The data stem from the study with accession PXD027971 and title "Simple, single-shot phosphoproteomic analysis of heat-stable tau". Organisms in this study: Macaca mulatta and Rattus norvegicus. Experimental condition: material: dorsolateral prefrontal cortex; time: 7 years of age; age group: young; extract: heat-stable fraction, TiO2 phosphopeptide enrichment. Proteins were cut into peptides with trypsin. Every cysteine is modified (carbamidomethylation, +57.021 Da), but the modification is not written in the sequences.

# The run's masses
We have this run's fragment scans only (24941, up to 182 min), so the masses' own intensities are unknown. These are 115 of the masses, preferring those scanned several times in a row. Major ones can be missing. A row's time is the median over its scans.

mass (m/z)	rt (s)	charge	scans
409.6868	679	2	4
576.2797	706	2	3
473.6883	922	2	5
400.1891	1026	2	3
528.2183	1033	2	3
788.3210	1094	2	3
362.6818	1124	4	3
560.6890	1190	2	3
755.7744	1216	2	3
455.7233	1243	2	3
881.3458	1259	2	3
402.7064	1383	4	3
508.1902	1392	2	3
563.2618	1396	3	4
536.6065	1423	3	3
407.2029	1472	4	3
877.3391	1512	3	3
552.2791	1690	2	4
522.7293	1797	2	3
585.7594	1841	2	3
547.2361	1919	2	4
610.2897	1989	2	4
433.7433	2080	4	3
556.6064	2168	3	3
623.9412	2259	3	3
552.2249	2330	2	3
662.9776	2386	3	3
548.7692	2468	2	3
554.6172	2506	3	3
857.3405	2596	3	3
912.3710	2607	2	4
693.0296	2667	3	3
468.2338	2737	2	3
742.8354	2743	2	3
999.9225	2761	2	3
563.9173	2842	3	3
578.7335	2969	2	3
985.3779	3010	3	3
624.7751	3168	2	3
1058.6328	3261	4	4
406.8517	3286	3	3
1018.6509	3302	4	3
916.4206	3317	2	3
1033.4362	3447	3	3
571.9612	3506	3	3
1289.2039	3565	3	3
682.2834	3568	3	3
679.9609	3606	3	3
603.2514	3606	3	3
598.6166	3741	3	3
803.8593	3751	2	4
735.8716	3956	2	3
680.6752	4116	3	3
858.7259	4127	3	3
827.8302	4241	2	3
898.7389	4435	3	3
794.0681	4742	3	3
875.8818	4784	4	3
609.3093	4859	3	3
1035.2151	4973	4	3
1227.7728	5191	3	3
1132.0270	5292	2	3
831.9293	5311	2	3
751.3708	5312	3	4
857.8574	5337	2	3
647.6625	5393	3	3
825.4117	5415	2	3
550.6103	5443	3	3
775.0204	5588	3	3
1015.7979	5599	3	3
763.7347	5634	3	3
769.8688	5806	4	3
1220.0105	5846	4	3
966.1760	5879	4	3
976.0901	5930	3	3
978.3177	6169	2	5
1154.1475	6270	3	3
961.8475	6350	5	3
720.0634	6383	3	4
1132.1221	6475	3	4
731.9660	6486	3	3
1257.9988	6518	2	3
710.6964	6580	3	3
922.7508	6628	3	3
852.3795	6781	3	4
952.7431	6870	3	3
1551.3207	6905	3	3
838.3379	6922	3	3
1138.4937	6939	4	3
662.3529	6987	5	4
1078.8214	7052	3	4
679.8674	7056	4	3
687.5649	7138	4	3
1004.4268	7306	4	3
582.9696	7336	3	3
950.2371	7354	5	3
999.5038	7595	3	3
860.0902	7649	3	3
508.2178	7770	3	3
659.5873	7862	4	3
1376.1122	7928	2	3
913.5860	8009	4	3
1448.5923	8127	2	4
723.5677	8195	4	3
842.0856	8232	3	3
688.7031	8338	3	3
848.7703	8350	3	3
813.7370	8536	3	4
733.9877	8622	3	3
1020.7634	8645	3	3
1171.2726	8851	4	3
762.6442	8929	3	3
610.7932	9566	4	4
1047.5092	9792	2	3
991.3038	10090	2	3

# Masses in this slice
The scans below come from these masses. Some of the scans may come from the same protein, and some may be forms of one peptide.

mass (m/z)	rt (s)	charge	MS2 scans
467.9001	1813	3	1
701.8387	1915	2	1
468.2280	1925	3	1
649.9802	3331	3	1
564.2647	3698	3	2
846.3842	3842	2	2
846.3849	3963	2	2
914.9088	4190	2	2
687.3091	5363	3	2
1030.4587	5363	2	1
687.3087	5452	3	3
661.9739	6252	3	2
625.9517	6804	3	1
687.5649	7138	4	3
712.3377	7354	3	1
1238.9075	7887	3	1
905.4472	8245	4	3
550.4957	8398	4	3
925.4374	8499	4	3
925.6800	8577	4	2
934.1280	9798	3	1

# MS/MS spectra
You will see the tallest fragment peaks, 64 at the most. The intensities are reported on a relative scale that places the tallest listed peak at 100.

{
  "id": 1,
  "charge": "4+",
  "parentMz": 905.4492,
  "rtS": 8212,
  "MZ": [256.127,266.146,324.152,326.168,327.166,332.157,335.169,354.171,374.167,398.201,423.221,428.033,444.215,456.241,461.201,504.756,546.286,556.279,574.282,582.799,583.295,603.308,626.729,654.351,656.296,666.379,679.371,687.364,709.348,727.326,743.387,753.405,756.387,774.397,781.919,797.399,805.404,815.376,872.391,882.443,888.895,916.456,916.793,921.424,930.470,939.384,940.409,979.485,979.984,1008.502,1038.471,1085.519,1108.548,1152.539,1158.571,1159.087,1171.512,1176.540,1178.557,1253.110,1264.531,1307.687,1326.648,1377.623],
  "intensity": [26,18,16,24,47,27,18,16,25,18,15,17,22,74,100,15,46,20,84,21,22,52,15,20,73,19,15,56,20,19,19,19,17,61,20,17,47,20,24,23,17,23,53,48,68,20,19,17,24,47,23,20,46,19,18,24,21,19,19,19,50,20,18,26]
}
Likeliest peptide: SPFEIISPPAS[+79.9663]PPEMVGQRVPSAPGQESPIPDPK, 85%
Annotation:
- y4, 456.241
- y6, 666.379
- y7, 753.405
- y8, 882.443
- y11²⁺, 582.799
- y18²⁺, 930.470
- y22²⁺, 1158.571
- b3, 332.157
- b4, 461.201
- b5, 574.282
- b6, 687.364
- b7, 774.397
- b5-H2O, 556.279
- b7-H2O, 756.387
- b11-H3PO4, 1108.548
- a5, 546.286
- int PSA, 256.127
- int PPA, 266.146
- int PPE, 324.152
- int IPD, 326.168
- int APGQ, 354.171
- int PFE, 374.167
- int PIPD, 423.221

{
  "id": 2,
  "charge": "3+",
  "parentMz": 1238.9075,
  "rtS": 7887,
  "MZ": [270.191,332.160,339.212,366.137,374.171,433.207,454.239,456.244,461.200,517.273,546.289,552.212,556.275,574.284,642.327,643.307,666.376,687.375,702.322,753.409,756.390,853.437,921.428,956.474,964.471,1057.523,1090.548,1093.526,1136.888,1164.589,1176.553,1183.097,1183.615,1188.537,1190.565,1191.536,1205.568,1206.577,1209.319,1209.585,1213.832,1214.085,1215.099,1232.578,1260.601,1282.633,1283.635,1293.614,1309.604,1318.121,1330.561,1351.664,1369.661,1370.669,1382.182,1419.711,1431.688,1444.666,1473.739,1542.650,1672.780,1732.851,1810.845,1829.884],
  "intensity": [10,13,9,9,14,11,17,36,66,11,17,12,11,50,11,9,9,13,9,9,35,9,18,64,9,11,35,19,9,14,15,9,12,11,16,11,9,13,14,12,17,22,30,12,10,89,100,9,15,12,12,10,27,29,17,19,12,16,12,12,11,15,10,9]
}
Against scan 1, the neutral mass is about 95.93 Da heavier. Shared peaks include scan 1's b3, b4, b5, b6, y4, y6 and y7.
Likeliest peptide: SPFEIIS[+79.9663]PPAS[+79.9663]PPEM[+15.9949]VGQRVPSAPGQESPIPDPK, 90%
Annotation:
- y4, 456.244
- y6, 666.376
- y7, 753.409
- y11, 1164.589
- y14, 1419.711
- y23²⁺, 1215.099
- b3, 332.160
- b4, 461.200
- b5, 574.284
- b6, 687.375
- y23-NH3²⁺, 1206.577
- y27-H3PO4²⁺, 1382.182
- b5-H2O, 556.275
- b7-H3PO4, 756.390
- b8-H3PO4, 853.437
- b11-H3PO4, 1188.537
- a4, 433.207
- a5, 546.289
- int PFE, 374.171

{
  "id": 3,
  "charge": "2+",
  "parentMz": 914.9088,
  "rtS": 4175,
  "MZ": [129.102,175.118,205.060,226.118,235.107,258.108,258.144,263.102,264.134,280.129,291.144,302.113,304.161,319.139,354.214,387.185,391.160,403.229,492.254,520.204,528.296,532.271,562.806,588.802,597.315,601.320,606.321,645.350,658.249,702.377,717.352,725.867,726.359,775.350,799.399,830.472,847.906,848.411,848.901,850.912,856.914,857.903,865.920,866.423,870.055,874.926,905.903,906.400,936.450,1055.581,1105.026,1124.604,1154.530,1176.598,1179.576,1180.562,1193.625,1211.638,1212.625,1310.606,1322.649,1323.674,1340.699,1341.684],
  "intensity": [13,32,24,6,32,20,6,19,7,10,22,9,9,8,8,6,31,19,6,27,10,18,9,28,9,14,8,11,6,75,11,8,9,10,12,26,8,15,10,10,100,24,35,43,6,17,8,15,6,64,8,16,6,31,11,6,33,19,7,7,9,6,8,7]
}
Likeliest peptide: DFQESS[+79.9663]PQKGLEVER, 99%
Annotation:
- y1, 175.118
- y2, 304.161
- y3, 403.229
- y4, 532.271
- y5, 645.350
- y6, 702.377
- y7, 830.472
- y9, 1055.581
- y9²⁺, 528.296
- b2, 263.102
- b3, 391.160
- b4, 520.204
- y10-H3PO4, 1124.604
- y10-H3PO4²⁺, 562.806
- y11-H3PO4, 1211.638
- y11-H3PO4²⁺, 606.321
- y13-NH3²⁺, 775.350
- a2, 235.107
- p-H3PO4²⁺, 865.920
- p-H2O²⁺, 905.903
- p-NH3²⁺, 906.400
- int PQ, 226.118
- int QE, 258.108
- int PQK, 354.214
- p-H3PO4²⁺ iso1, 866.423

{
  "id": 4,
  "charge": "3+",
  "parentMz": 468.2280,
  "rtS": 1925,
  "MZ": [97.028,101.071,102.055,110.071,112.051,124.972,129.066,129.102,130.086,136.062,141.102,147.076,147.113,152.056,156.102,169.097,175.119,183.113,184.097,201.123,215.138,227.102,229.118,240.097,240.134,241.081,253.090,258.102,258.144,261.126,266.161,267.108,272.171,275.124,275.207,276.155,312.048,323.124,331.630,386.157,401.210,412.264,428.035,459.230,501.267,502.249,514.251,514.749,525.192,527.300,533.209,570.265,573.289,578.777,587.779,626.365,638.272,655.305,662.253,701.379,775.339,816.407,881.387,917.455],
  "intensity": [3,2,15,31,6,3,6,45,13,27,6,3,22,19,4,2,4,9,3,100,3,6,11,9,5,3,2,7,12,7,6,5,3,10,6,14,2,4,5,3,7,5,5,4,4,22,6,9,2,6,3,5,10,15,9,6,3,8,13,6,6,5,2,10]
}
Likeliest peptide: DLEQTDKAPEQ[+0.9840]K, 99%
Annotation:
- y1, 147.113
- y2, 276.155
- y4, 502.249
- y5, 573.289
- y6, 701.379
- y7, 816.407
- y8, 917.455
- y8²⁺, 459.230
- y10²⁺, 587.779
- b2, 229.118
- y1-H2O, 129.102
- y1-NH3, 130.086
- y2-H2O, 258.144
- y9-H2O²⁺, 514.251
- y9-NH3²⁺, 514.749
- y10-H2O²⁺, 578.777
- a2, 201.123
- int AP-CO, 141.102
- int AP, 169.097
- int PE, 227.102
- imm(Q), 101.071
- imm(E), 102.055

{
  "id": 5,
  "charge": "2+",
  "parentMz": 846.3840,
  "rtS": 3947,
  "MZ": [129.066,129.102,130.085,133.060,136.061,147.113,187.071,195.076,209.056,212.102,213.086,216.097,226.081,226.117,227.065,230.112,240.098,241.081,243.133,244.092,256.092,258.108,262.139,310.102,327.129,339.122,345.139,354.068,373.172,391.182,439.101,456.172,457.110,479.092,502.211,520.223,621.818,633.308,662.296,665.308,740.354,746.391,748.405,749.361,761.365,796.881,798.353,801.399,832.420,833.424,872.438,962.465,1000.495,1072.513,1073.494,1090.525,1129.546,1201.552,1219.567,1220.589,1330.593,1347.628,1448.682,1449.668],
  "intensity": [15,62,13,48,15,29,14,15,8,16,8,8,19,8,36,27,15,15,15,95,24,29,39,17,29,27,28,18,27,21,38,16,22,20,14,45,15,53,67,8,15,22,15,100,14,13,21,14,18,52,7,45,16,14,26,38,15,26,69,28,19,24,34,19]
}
Likeliest peptide: DQTQEQESLLQ[+0.9840]EDK, 99%
Annotation:
- y1, 147.113
- y2, 262.139
- y3, 391.182
- y4, 520.223
- y5, 633.308
- y6, 746.391
- y7, 833.424
- y8, 962.465
- y9, 1090.525
- y10, 1219.567
- y11, 1347.628
- y12, 1448.682
- b2, 244.092
- b3, 345.139
- y1-H2O, 129.102
- y1-NH3, 130.085
- y3-H2O, 373.172
- y4-H2O, 502.211
- y9-H2O, 1072.513
- y9-NH3, 1073.494
- y10-H2O, 1201.552
- y11-NH3, 1330.593
- y11-H2O²⁺, 665.308
- b2-H2O, 226.081
- b2-NH3, 227.065
- b3-H2O, 327.129
- b4-NH3, 456.172
- a2, 216.097
- int QT-H2O, 212.102
- int QT, 230.112
- int QE-H2O, 240.098
- int LQ[+0.9840], 243.133
- int QE, 258.108

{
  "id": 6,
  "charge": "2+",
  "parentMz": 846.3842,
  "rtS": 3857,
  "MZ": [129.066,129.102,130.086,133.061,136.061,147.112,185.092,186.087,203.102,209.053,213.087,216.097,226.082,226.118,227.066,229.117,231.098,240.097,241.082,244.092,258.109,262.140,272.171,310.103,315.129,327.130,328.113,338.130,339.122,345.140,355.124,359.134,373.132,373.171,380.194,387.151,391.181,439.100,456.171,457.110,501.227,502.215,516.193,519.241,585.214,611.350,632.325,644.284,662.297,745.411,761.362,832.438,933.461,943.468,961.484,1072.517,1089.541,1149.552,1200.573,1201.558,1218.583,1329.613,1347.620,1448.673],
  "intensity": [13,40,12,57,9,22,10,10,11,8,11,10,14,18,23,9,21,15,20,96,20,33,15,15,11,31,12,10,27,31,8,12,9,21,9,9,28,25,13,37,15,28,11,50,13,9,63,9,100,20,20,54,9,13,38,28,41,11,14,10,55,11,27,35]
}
The same precursor as scan 5. A modification may sit on another residue here, which would move the fragments between the two sites. The peaks in common include scan 5's b2, b3, y1, y2, y3, y11 and y12.
Likeliest peptide: DQTQ[+0.9840]EQESLLQEDK, 99%
Annotation:
- y1, 147.112
- y2, 262.140
- y3, 391.181
- y4, 519.241
- y5, 632.325
- y6, 745.411
- y7, 832.438
- y8, 961.484
- y9, 1089.541
- y10, 1218.583
- y11, 1347.620
- y12, 1448.673
- b2, 244.092
- b3, 345.140
- y1-H2O, 129.102
- y1-NH3, 130.086
- y3-H2O, 373.171
- y4-H2O, 501.227
- y4-NH3, 502.215
- y8-H2O, 943.468
- y9-NH3, 1072.517
- y10-H2O, 1200.573
- y10-NH3, 1201.558
- y11-H2O, 1329.613
- b2-H2O, 226.082
- b2-NH3, 227.066
- b3-H2O, 327.130
- b3-NH3, 328.113
- b4-H2O, 456.171
- b5-H2O, 585.214
- a2, 216.097
- int TQ[+0.9840]-CO, 203.102
- int TQ[+0.9840]-H2O, 213.087
- int TQ[+0.9840], 231.098
- int EQ-H2O, 240.097
- int EQ, 258.109
- int QED-H2O, 355.124
- int QED, 373.132
- int Q[+0.9840]EQ, 387.151
- int Q[+0.9840]EQE, 516.193

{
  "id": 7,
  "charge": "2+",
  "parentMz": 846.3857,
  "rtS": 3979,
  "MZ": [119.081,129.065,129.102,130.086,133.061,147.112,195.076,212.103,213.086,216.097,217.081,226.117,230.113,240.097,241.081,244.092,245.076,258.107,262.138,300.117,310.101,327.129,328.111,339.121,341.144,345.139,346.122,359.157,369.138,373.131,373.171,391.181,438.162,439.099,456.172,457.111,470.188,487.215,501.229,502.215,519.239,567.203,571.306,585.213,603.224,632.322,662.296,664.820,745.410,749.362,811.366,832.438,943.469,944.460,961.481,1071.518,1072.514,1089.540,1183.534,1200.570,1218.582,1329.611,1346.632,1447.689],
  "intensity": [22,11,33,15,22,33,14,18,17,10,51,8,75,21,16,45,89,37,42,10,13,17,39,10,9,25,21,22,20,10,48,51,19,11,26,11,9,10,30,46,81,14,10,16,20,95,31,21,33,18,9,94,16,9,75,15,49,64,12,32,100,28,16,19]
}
The same precursor as scan 6, but 2 min later. A modification may sit on another residue here, which would move the fragments between the two sites. Recurring here: scan 6's y3, y4, y5, y6, y7, y8, y9 and y10.
Likeliest peptide: DQ[+0.9840]TQEQESLLQEDK, 70%; or DQTQEQESLLQEDK picked at isotope +1, 25%
The extra dalton could be deamidation or an isotope peak.
Annotation (top candidate):
- y1, 147.112
- y2, 262.138
- y3, 391.181
- y4, 519.239
- y5, 632.322
- y6, 745.410
- y7, 832.438
- y8, 961.481
- y9, 1089.540
- y10, 1218.582
- y11, 1346.632
- y12, 1447.689
- b2, 245.076
- b3, 346.122
- b5, 603.224
- y1-H2O, 129.102
- y1-NH3, 130.086
- y3-H2O, 373.171
- y4-H2O, 501.229
- y4-NH3, 502.215
- y8-H2O, 943.469
- y8-NH3, 944.460
- y9-NH3, 1072.514
- y10-H2O, 1200.570
- y11-NH3, 1329.611
- y11-H2O²⁺, 664.820
- b3-H2O, 328.111
- b4-H2O, 456.172
- b5-H2O, 585.213
- a2, 217.081
- int TQ-H2O, 212.103
- int TQ, 230.113
- int QE-H2O, 240.097
- int QE, 258.107
- int QES-H2O, 327.129
- int Q[+0.9840]TQ-H2O, 341.144
- int QES, 345.139
- int Q[+0.9840]TQ, 359.157
- int QED, 373.131
- int TQEQ, 487.215

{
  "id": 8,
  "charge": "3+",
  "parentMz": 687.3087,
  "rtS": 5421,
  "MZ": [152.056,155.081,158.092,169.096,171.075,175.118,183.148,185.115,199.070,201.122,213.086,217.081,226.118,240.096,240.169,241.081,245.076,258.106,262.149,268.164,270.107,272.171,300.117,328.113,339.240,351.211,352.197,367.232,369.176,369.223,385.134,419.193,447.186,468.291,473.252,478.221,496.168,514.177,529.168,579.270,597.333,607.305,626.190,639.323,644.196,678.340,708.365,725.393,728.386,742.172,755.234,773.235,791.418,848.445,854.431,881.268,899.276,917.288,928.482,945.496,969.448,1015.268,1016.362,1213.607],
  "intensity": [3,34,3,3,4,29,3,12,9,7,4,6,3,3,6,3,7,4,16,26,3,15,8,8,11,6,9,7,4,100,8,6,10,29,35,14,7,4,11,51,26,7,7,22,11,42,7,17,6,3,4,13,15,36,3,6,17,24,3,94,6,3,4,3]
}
Likeliest peptide: ESTFLDEGPDDEQEVPPR, 99%
Annotation:
- y1, 175.118
- y2, 272.171
- y3, 369.223
- y3²⁺, 185.115
- y4, 468.291
- y5, 597.333
- y6, 725.393
- y7, 854.431
- b2, 217.081
- y1-NH3, 158.092
- y3-H2O, 351.211
- y3-NH3, 352.197
- y6-NH3, 708.365
- b2-H2O, 199.070
- b3-H2O, 300.117
- b4-H2O, 447.186
- int GPD, 270.107
- int PDD, 328.113
- int GPDD, 385.134

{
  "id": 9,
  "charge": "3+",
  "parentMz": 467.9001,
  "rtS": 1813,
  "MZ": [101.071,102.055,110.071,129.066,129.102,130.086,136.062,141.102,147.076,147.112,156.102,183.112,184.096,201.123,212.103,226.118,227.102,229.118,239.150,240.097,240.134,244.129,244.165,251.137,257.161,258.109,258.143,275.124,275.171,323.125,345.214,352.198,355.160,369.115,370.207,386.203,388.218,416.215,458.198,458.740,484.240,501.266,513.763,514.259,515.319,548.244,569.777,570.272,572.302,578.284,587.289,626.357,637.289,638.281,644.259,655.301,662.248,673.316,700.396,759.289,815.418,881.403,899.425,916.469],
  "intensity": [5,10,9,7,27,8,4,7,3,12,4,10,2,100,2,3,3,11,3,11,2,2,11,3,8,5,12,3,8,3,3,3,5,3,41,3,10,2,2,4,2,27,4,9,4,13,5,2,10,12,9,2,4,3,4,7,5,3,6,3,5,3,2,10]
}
Compared with scan 4, this peptide measures about 0.98 Da lighter. The peaks in common include that scan's b2 and y1. Shifted by that mass: that scan's y2 to 275.171, y4 to 501.266, y5 to 572.302, y6 to 700.396, y7 to 815.418.
Likeliest peptide: DLEQTDKAPEQK, 99%
Annotation:
- y1, 147.112
- y2, 275.171
- y4, 501.266
- y4²⁺, 251.137
- y5, 572.302
- y6, 700.396
- y7, 815.418
- y8, 916.469
- y8²⁺, 458.740
- y10²⁺, 587.289
- b2, 229.118
- y1-H2O, 129.102
- y1-NH3, 130.086
- y2-H2O, 257.161
- y2-NH3, 258.143
- y3-H2O, 386.203
- y4-NH3, 484.240
- y9-H2O²⁺, 513.763
- y9-NH3²⁺, 514.259
- y10-H2O²⁺, 578.284
- a2, 201.123
- int PE, 227.102
- int EQ-H2O, 240.097
- int DK, 244.129
- int EQ, 258.109
- int PEQ, 355.160
- int TDKA, 416.215
- imm(Q), 101.071
- imm(E), 102.055
Further peaks fit a co-eluting peptide: DRGEGEDEAVTPK/3 at m/z 468.22, with y2 244.165, y3 345.214, b4 458.198, y5 515.319, b6 644.259, b7 759.289

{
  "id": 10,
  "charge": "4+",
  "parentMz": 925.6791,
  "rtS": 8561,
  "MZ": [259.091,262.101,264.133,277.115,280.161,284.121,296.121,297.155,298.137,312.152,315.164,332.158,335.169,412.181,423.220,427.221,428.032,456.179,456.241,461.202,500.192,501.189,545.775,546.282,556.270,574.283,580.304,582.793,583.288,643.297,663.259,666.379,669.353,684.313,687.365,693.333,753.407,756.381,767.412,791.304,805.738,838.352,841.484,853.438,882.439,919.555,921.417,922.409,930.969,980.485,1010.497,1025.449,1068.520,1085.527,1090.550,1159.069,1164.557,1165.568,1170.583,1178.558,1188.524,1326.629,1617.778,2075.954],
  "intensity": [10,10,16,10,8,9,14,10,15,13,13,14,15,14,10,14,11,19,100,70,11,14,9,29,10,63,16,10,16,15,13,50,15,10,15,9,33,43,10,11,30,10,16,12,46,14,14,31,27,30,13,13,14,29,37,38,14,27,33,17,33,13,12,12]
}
Relative to scan 1, this peptide measures about 80.92 Da heavier. Recurring here: scan 1's b3, b4, b5, b6, y4, y6 and y7.
Likeliest peptide: SPFEIIS[+79.9663]PPASPPEMVGQRVPS[+79.9663]APGQ[+0.9840]ESPIPDPK, 55%; or SPFEIIS[+79.9663]PPAS[+79.9663]PPEMVGQRVPSAPGQESPIPDPK picked at isotope +1, 25%; or SPFEIIS[+79.9663]PPASPPEMVGQRVPS[+79.9663]APGQESPIPDPK picked at isotope +1, 5%
Annotation (top candidate):
- y4, 456.241
- y6, 666.379
- y7, 753.407
- y10, 1068.520
- y11, 1165.568
- y11²⁺, 583.288
- y25²⁺, 1326.629
- b3, 332.158
- b4, 461.202
- b5, 574.283
- b6, 687.365
- b5-H2O, 556.270
- b6-H2O, 669.353
- b7-H3PO4, 756.381
- b8-H3PO4, 853.438
- b11-H2O, 1188.524
- p-NH3⁴⁺, 921.417
- int Q[+0.9840]E, 259.091
- int FE, 277.115
- int PGQ[+0.9840], 284.121
- int PIPD, 423.220

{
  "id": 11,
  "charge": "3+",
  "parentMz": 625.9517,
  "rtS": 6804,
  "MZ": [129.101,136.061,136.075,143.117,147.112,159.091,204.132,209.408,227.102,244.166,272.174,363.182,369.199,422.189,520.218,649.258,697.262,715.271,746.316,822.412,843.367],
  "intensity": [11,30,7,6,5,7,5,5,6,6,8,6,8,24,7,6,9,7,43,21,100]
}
Likeliest peptide: WLAES[+79.9663]PVGLPPEEEDK, 90%
Annotation:
- y1, 147.112
- y4, 520.218
- y5, 649.258
- y6, 746.316
- y7, 843.367
- y7²⁺, 422.189
- y1-H2O, 129.101
- b8-H3PO4, 822.412
- a2, 272.174
- int PE, 227.102
- int PPEEED, 697.262
- imm(W), 159.091

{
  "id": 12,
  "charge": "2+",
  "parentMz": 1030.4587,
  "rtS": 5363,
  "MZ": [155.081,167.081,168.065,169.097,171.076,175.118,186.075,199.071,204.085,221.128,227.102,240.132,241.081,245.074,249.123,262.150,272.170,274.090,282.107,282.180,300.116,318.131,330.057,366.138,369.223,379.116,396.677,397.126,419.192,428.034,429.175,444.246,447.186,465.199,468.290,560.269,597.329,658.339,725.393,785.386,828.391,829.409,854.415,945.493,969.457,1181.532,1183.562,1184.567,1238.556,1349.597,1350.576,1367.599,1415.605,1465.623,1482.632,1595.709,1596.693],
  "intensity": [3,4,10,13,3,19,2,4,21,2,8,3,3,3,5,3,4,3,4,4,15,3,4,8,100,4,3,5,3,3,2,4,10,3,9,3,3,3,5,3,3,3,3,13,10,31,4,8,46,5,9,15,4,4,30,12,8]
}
The same neutral mass as scan 8, at another charge. The peaks in common include that scan's y1, y2, y3, y4, y5 and y6.
Likeliest peptide: ESTFLDEGPDDEQEVPPR, 99%
Annotation:
- y1, 175.118
- y2, 272.170
- y3, 369.223
- y4, 468.290
- y5, 597.329
- y6, 725.393
- y8, 969.457
- y10, 1181.532
- y11, 1238.556
- y12, 1367.599
- y13, 1482.632
- y14, 1595.709
- b3, 318.131
- b4, 465.199
- y12-H2O, 1349.597
- y12-NH3, 1350.576
- b2-H2O, 199.071
- b3-H2O, 300.116
- b4-H2O, 447.186
- b5-H2O, 560.269
- int GP, 155.081
- int TF-CO, 221.128
- int DE, 245.074
- int TF, 249.123

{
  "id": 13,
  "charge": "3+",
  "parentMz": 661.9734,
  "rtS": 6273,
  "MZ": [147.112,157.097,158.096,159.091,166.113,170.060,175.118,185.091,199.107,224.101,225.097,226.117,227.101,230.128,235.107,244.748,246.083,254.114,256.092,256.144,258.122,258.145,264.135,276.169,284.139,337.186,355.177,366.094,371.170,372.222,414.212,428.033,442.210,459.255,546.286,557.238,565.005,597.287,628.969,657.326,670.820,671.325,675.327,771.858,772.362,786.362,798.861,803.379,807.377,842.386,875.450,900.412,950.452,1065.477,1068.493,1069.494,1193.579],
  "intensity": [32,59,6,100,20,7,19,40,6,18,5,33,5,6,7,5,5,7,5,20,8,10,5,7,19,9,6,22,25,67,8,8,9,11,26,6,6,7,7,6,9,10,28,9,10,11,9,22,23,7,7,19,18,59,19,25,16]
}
Likeliest peptide: SPWASDFKDFQESSPQK, 99%
Annotation:
- y1, 147.112
- y3, 372.222
- y4, 459.255
- y4²⁺, 230.128
- y5, 546.286
- y6, 675.327
- y7, 803.379
- y8, 950.452
- y9, 1065.477
- y10, 1193.579
- y10²⁺, 597.287
- y11²⁺, 670.820
- y13²⁺, 771.858
- y14²⁺, 807.377
- y15²⁺, 900.412
- b2, 185.091
- b3, 371.170
- b4, 442.210
- y2-NH3, 258.145
- y6-H2O, 657.326
- y7-NH3, 786.362
- y14-NH3²⁺, 798.861
- a2, 157.097
- a4, 414.212
- int PQ, 226.117
- int PW-CO, 256.144
- int WA, 258.122
- int FK, 276.169
- int PW, 284.139
- int PWA, 355.177
- imm(W), 159.091
- y11²⁺ iso1, 671.325
- y13²⁺ iso1, 772.362

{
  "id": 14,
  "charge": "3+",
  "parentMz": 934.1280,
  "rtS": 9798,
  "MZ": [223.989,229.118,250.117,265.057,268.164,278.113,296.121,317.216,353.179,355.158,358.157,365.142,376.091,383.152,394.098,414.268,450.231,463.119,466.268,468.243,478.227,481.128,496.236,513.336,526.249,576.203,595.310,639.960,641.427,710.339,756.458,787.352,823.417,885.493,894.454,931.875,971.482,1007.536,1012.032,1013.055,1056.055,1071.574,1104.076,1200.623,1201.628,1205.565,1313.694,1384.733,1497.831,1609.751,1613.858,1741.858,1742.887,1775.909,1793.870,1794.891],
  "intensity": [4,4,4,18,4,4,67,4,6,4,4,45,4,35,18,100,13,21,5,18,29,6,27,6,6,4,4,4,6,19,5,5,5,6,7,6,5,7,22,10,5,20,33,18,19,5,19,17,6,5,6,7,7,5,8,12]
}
Likeliest peptide: S[+79.9663]PESLPSPALEDIAIEWEDKVPGLK, 99%
Annotation:
- y3, 317.216
- y4, 414.268
- y5, 513.336
- y6, 641.427
- y7, 756.458
- y8, 885.493
- y9, 1071.574
- y10, 1200.623
- y11, 1313.694
- y12, 1384.733
- y13, 1497.831
- y18²⁺, 1012.032
- y20²⁺, 1104.076
- b2, 265.057
- b3, 394.098
- b4, 481.128
- b3-H3PO4, 296.121
- b3-H2O, 376.091
- b4-H3PO4, 383.152
- b4-H2O, 463.119
- b5-H3PO4, 496.236
- b5-H2O, 576.203
- b12-H3PO4, 1205.565
- int DI, 229.118
- int PGL, 268.164
- int PSPA, 353.179
- int LED, 358.157
- int PALED, 526.249
- y10 iso1, 1201.628

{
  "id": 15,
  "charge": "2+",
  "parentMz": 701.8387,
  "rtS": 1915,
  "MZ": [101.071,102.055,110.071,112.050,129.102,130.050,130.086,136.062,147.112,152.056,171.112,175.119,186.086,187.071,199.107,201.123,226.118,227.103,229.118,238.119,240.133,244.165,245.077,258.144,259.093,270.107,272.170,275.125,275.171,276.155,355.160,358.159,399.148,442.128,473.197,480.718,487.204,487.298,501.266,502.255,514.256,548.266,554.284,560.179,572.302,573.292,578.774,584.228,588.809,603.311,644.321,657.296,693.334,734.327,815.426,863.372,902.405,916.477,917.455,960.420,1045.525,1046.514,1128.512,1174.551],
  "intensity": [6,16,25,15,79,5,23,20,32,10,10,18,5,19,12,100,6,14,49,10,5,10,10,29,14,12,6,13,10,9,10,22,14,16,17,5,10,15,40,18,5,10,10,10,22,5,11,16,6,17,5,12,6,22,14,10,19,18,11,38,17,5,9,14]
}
Against scan 9, the neutral mass is about 0.98 Da heavier. Recurring here: scan 9's b2, y1, y2, y4, y5, y7 and y8.
Likeliest peptide: DLEQ[+0.9840]TDKAPEQK, 99%
Annotation:
- y1, 147.112
- y2, 275.171
- y4, 501.266
- y5, 572.302
- y7, 815.426
- y8, 916.477
- y9, 1045.525
- y10, 1174.551
- y11²⁺, 644.321
- b2, 229.118
- b3, 358.159
- b4, 487.204
- b8, 902.405
- b10, 1128.512
- y1-H2O, 129.102
- y1-NH3, 130.086
- y2-NH3, 258.144
- y5-H2O, 554.284
- y9-H2O²⁺, 514.256
- y10-H2O²⁺, 578.774
- a2, 201.123
- p-NH3²⁺, 693.334
- int PE-CO, 199.107
- int PE, 227.103
- int EQ[+0.9840], 259.093
- int PEQ, 355.160
- imm(Q), 101.071
- imm(E), 102.055

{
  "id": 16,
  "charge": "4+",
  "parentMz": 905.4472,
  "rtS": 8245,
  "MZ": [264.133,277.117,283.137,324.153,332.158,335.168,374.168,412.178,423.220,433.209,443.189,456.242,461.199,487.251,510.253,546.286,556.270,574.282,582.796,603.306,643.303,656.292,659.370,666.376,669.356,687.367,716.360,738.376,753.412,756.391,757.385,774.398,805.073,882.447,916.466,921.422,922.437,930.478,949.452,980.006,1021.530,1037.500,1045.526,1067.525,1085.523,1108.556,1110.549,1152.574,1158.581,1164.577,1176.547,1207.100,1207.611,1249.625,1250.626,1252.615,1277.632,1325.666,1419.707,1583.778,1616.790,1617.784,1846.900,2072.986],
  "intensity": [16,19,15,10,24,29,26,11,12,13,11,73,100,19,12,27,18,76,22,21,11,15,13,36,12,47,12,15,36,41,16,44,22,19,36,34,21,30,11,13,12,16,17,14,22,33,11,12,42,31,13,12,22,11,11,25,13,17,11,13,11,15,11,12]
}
The same precursor as scan 1. Recurring here: that scan's b7, y4, y6, y7, y8, y11²⁺, y18²⁺ and y22²⁺.
Likeliest peptide: SPFEIISPPAS[+79.9663]PPEMVGQRVPSAPGQESPIPDPK, 98%
Annotation:
- y4, 456.242
- y6, 666.376
- y7, 753.412
- y8, 882.447
- y10, 1067.525
- y11, 1164.577
- y11²⁺, 582.796
- y14, 1419.707
- y18²⁺, 930.478
- y19²⁺, 980.006
- y20²⁺, 1045.526
- y22²⁺, 1158.581
- y23²⁺, 1207.100
- y23³⁺, 805.073
- b3, 332.158
- b4, 461.199
- b5, 574.282
- b6, 687.367
- b7, 774.398
- y8-NH3²⁺, 433.209
- y26-H3PO4²⁺, 1325.666
- b4-H2O, 443.189
- b5-H2O, 556.270
- b6-H2O, 669.356
- b7-H2O, 756.391
- b10-H2O, 1021.530
- b11-H3PO4, 1108.556
- b18-H3PO4, 1846.900
- a5, 546.286
- a6, 659.370
- int FE, 277.117
- int PGQ, 283.137
- int PPE, 324.153
- int PFE, 374.168
- int PGQE, 412.178
- int PIPD, 423.220
- int PFEI, 487.251
- y23²⁺ iso1, 1207.611

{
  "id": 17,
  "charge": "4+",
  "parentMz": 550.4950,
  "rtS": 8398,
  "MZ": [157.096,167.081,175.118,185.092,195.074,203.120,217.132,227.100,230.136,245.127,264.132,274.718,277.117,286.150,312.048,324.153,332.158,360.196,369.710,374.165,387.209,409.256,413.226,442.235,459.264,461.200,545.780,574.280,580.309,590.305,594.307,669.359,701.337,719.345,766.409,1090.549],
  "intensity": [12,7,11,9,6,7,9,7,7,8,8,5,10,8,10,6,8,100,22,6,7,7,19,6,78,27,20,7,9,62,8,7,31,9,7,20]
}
Compared with scan 16, the neutral mass is about 1419.81 Da lighter. Recurring here: that scan's b3, b4 and b5.
Likeliest peptide: SPFEIIS[+79.9663]PPAS[+79.9663]PPEMVGQR, 99%
Annotation:
- y1, 175.118
- y3, 360.196
- y4, 459.264
- y4²⁺, 230.136
- y5, 590.305
- y6, 719.345
- b2, 185.092
- b3, 332.158
- b4, 461.200
- b5, 574.280
- y2-NH3, 286.150
- y4-NH3, 442.235
- y6-H2O, 701.337
- b2-H2O, 167.081
- b6-H2O, 669.359
- a2, 157.096
- int PF-CO, 217.132
- int PE, 227.100
- int PF, 245.127
- int FE, 277.117
- int PPE, 324.153

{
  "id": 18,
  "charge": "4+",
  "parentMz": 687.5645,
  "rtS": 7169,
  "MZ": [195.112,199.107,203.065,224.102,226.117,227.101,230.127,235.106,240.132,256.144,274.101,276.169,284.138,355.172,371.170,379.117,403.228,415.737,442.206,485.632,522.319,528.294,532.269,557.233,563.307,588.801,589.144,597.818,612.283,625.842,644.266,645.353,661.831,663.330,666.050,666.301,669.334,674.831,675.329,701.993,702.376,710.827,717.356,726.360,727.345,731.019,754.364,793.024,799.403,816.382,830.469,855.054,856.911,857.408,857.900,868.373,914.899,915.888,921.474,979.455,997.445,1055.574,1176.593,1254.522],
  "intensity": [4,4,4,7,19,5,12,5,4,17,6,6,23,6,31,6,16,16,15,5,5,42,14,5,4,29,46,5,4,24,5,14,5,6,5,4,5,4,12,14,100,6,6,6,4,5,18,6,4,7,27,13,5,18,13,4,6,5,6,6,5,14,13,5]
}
Relative to scan 3, this peptide measures about 918.43 Da heavier. The peaks in common include that scan's y3, y4, y5, y6, y7, y9 and y9²⁺.
Likeliest peptide: SPWASDFKDFQESS[+79.9663]PQKGLEVER, 75%; or SPWASDFKDFQES[+79.9663]SPQKGLEVER, 25%
Same sequence; the site is what is uncertain.
Annotation (top candidate):
- y3, 403.228
- y4, 532.269
- y5, 645.353
- y6, 702.376
- y7, 830.469
- y7²⁺, 415.737
- y9, 1055.574
- y9²⁺, 528.294
- y15²⁺, 914.899
- y17³⁺, 701.993
- y20³⁺, 793.024
- y21³⁺, 855.054
- b3, 371.170
- b4, 442.206
- b6, 644.266
- y12-H2O²⁺, 710.827
- int SD, 203.065
- int PQ, 226.117
- int PW-CO, 256.144
- int ASD, 274.101
- int FK, 276.169
- int PW, 284.138
- int PWA, 355.172
- int PWASD, 557.233

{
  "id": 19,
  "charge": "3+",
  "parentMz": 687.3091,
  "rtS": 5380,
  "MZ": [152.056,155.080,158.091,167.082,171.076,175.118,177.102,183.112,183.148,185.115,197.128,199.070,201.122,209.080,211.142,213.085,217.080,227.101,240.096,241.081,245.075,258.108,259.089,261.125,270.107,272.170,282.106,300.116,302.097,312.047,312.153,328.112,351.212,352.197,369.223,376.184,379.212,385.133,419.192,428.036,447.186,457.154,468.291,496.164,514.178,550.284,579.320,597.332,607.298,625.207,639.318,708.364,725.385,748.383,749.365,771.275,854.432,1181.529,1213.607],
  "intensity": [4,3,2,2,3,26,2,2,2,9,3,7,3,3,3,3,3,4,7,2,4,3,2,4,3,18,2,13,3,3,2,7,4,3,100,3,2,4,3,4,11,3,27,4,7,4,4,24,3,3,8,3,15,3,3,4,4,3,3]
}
The same precursor as scan 8. Shared peaks include that scan's y1, y2, y3, y3²⁺, y4, y5, y6 and y7.
Likeliest peptide: ESTFLDEGPDDEQEVPPR, 99%
Annotation:
- y1, 175.118
- y2, 272.170
- y3, 369.223
- y3²⁺, 185.115
- y4, 468.291
- y5, 597.332
- y6, 725.385
- y7, 854.432
- y10, 1181.529
- b2, 217.080
- y1-NH3, 158.091
- y3-H2O, 351.212
- y3-NH3, 352.197
- y5-H2O, 579.320
- y6-NH3, 708.364
- b2-H2O, 199.070
- b3-H2O, 300.116
- b4-H2O, 447.186
- int GP, 155.080
- int VP, 197.128
- int PD, 213.085
- int EQ-H2O, 240.096
- int DE, 245.075
- int EQ, 258.108
- int GPD, 270.107
- int DEG, 302.097
- int PDD, 328.112
- int FLD, 376.184
- int GPDD, 385.133
- int PDDE, 457.154

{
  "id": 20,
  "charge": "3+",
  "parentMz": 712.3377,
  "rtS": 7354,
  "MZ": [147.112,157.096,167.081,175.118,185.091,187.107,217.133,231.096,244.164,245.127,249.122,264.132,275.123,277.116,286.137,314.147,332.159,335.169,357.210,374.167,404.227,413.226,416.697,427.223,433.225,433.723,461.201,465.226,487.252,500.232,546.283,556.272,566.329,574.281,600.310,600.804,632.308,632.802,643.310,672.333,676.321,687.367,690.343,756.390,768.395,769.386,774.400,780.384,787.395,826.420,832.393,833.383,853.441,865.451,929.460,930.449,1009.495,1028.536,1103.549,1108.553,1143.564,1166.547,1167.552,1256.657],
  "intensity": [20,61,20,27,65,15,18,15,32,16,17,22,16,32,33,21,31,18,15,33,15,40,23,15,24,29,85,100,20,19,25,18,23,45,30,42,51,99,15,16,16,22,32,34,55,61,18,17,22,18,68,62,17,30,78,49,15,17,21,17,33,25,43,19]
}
Against scan 17, the neutral mass is about 63.96 Da lighter. The peaks in common include scan 17's b2, b3, b4, b5 and y1.
Likeliest peptide: SPFEIISPPAS[+79.9663]PPEM[+15.9949]VGQR, 95%
Annotation:
- y1, 175.118
- y7, 832.393
- y7²⁺, 416.697
- y8²⁺, 465.226
- b2, 185.091
- b3, 332.159
- b4, 461.201
- b5, 574.281
- b6, 687.367
- b7, 774.400
- y7-CH4SO, 768.395
- y8-CH4SO, 865.451
- y8-CH4SO²⁺, 433.225
- y11-H3PO4, 1166.547
- y12-H3PO4²⁺, 632.308
- b2-H2O, 167.081
- b3-H2O, 314.147
- b5-H2O, 556.272
- b7-H2O, 756.390
- b8-H2O, 853.441
- b11-H3PO4, 1108.553
- a2, 157.096
- int PF-CO, 217.133
- int PF, 245.127
- int FE-CO, 249.122
- int FE, 277.116
- int PFE, 374.167
- int PFEI, 487.252

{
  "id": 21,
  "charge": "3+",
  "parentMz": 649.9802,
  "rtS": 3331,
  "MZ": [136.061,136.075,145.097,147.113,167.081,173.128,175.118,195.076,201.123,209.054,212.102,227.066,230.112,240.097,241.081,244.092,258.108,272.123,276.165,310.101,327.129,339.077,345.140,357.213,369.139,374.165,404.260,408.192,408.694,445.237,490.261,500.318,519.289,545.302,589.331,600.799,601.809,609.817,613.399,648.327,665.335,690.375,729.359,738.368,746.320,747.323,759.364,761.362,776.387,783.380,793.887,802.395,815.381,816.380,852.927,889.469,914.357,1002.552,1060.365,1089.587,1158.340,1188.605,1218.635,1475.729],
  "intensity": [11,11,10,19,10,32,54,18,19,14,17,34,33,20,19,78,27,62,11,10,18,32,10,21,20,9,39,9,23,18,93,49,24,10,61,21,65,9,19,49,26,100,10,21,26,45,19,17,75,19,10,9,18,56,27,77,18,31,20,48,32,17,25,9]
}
Compared with scan 5, this peptide measures about 256.17 Da heavier. Shared peaks include scan 5's b2 and b3. Shifted by that mass: scan 5's y4 to 776.387 (y6 here), y5 to 889.469 (y7 here), y6 to 1002.552 (y8 here), y7 to 1089.587 (y9 here), y8 to 1218.635 (y10 here).
Likeliest peptide: DQTQEQESLLQEDKTR, 99%
Annotation:
- y1, 175.118
- y2, 276.165
- y3, 404.260
- y4, 519.289
- y5, 648.327
- y6, 776.387
- y7, 889.469
- y7²⁺, 445.237
- y8, 1002.552
- y9, 1089.587
- y9²⁺, 545.302
- y10, 1218.635
- y10²⁺, 609.817
- y12, 1475.729
- y12²⁺, 738.368
- y13²⁺, 802.395
- y14²⁺, 852.927
- b2, 244.092
- b3, 345.140
- y6-NH3, 759.364
- y11-NH3²⁺, 665.335
- y12-H2O²⁺, 729.359
- y13-NH3²⁺, 793.887
- b2-NH3, 227.066
- b3-H2O, 327.129

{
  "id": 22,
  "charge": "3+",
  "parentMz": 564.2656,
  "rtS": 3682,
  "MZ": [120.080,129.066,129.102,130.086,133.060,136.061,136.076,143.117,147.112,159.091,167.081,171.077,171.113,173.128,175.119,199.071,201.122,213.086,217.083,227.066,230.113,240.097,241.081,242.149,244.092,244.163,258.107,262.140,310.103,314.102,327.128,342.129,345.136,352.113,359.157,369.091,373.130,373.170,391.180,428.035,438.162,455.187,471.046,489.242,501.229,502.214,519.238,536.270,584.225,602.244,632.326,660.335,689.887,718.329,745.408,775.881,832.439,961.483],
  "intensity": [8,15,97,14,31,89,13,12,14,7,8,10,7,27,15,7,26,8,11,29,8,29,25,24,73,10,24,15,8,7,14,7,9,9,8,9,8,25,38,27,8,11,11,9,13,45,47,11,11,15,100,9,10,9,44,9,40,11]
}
Against scan 5, this peptide measures about 0.98 Da lighter. Recurring here: scan 5's b2, b3, y1, y2 and y3. Moved by the same mass: that scan's y4 to 519.238, y5 to 632.326, y6 to 745.408, y7 to 832.439, y8 to 961.483.
Likeliest peptide: DQTQEQESLLQEDK, 99%
Annotation:
- y1, 147.112
- y2, 262.140
- y3, 391.180
- y4, 519.238
- y5, 632.326
- y6, 745.408
- y7, 832.439
- y8, 961.483
- b2, 244.092
- b3, 345.136
- b5, 602.244
- y1-H2O, 129.102
- y1-NH3, 130.086
- y3-H2O, 373.170
- y4-H2O, 501.229
- y4-NH3, 502.214
- y9-H2O²⁺, 536.270
- b2-NH3, 227.066
- b3-H2O, 327.128
- b4-H2O, 455.187
- b5-H2O, 584.225
- int SL-CO, 173.128
- int ES-H2O, 199.071
- int SL, 201.122
- int ES, 217.083
- int QT, 230.113
- int QE-H2O, 240.097
- int LQ, 242.149
- int QE, 258.107
- int TQE, 359.157

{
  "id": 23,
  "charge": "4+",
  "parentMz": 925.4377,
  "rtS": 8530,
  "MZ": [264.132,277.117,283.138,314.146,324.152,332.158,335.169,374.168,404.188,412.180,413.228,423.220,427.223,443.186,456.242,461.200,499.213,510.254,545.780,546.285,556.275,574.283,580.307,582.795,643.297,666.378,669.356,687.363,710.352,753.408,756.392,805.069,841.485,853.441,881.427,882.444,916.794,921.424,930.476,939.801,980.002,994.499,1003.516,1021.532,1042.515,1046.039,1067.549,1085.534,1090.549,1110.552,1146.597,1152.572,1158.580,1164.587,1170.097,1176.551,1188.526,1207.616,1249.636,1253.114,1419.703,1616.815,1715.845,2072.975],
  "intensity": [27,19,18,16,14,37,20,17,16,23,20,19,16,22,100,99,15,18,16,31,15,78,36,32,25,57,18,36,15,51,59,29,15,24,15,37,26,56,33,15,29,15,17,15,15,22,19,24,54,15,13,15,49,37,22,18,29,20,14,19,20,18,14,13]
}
Against scan 1, this peptide measures about 79.95 Da heavier. Shared peaks include that scan's b6, y4, y6, y7, y8, y11²⁺, y18²⁺ and y22²⁺.
Likeliest peptide: SPFEIIS[+79.9663]PPAS[+79.9663]PPEMVGQRVPSAPGQESPIPDPK, 99%
Annotation:
- y4, 456.242
- y6, 666.378
- y7, 753.408
- y8, 882.444
- y11, 1164.587
- y11²⁺, 582.795
- y14, 1419.703
- y14²⁺, 710.352
- y18²⁺, 930.476
- y19²⁺, 980.002
- y22²⁺, 1158.580
- y23³⁺, 805.069
- b3, 332.158
- b4, 461.200
- b5, 574.283
- b6, 687.363
- b3-H2O, 314.146
- b4-H2O, 443.186
- b5-H2O, 556.275
- b6-H2O, 669.356
- b7-H3PO4, 756.392
- b8-H3PO4, 853.441
- b10-H3PO4, 1021.532
- b11-H3PO4, 1188.526
- a5, 546.285
- int FE, 277.117
- int PGQ, 283.138
- int PPE, 324.152
- int PFE, 374.168
- int PGQE, 412.180
- int PIPD, 423.220
- int PGQES, 499.213

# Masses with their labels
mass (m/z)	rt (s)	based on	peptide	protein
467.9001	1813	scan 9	DLEQTDKAPEQK	Microtubule associated protein 1A (G7MX09)
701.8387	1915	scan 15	DLEQ[+0.9840]TDKAPEQK	Microtubule associated protein 1A (G7MX09)
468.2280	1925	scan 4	DLEQTDKAPEQ[+0.9840]K	Microtubule associated protein 1A (G7MX09)
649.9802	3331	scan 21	DQTQEQESLLQEDKTR	Microtubule associated protein 1A (G7MX09)
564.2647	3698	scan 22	DQTQEQESLLQEDK	Microtubule associated protein 1A (G7MX09)
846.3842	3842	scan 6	DQTQ[+0.9840]EQESLLQEDK	Microtubule associated protein 1A (G7MX09)
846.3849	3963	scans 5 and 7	DQTQEQESLLQ[+0.9840]EDK	Microtubule associated protein 1A (G7MX09)
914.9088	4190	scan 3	DFQESS[+79.9663]PQKGLEVER	Microtubule associated protein 1A (G7MX09)
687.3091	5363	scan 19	ESTFLDEGPDDEQEVPPR	Microtubule associated protein 1A (G7MX09)
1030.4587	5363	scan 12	ESTFLDEGPDDEQEVPPR	Microtubule associated protein 1A (G7MX09)
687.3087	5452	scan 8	ESTFLDEGPDDEQEVPPR	Microtubule associated protein 1A (G7MX09)
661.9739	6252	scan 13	SPWASDFKDFQESSPQK	Microtubule associated protein 1A (G7MX09)
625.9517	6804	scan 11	WLAES[+79.9663]PVGLPPEEEDK	Microtubule associated protein 1A (G7MX09)
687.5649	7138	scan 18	SPWASDFKDFQESS[+79.9663]PQKGLEVER (site uncertain)	Microtubule associated protein 1A (G7MX09)
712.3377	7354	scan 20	SPFEIISPPAS[+79.9663]PPEM[+15.9949]VGQR	Microtubule associated protein 1A (G7MX09)
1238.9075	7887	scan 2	SPFEIIS[+79.9663]PPAS[+79.9663]PPEM[+15.9949]VGQRVPSAPGQESPIPDPK	Microtubule associated protein 1A (G7MX09)
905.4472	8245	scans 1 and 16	SPFEIISPPAS[+79.9663]PPEMVGQRVPSAPGQESPIPDPK	Microtubule associated protein 1A (G7MX09)
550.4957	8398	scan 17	SPFEIIS[+79.9663]PPAS[+79.9663]PPEMVGQR	Microtubule associated protein 1A (G7MX09)
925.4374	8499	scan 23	SPFEIIS[+79.9663]PPAS[+79.9663]PPEMVGQRVPSAPGQESPIPDPK	Microtubule associated protein 1A (G7MX09)
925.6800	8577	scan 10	SPFEIIS[+79.9663]PPASPPEMVGQRVPS[+79.9663]APGQ[+0.9840]ESPIPDPK (modification uncertain)	Microtubule associated protein 1A (G7MX09)
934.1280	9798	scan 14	S[+79.9663]PESLPSPALEDIAIEWEDKVPGLK	Microtubule associated protein 1A (G7MX09)

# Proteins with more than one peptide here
- Scans 1, 2, 3, 4, 5, 6, 7, 8, 9, 10, 11, 12, 13, 14, 15, 16, 17, 18, 19, 20, 21, 22 and 23: 11 peptides of Microtubule associated protein 1A (EGK_17426, G7MX09). These scans cover residues 1564-1588, 1803-1814, 1857-1872, 2007-2024, 2030-2068 and 2072-2105 of its 2992 residues.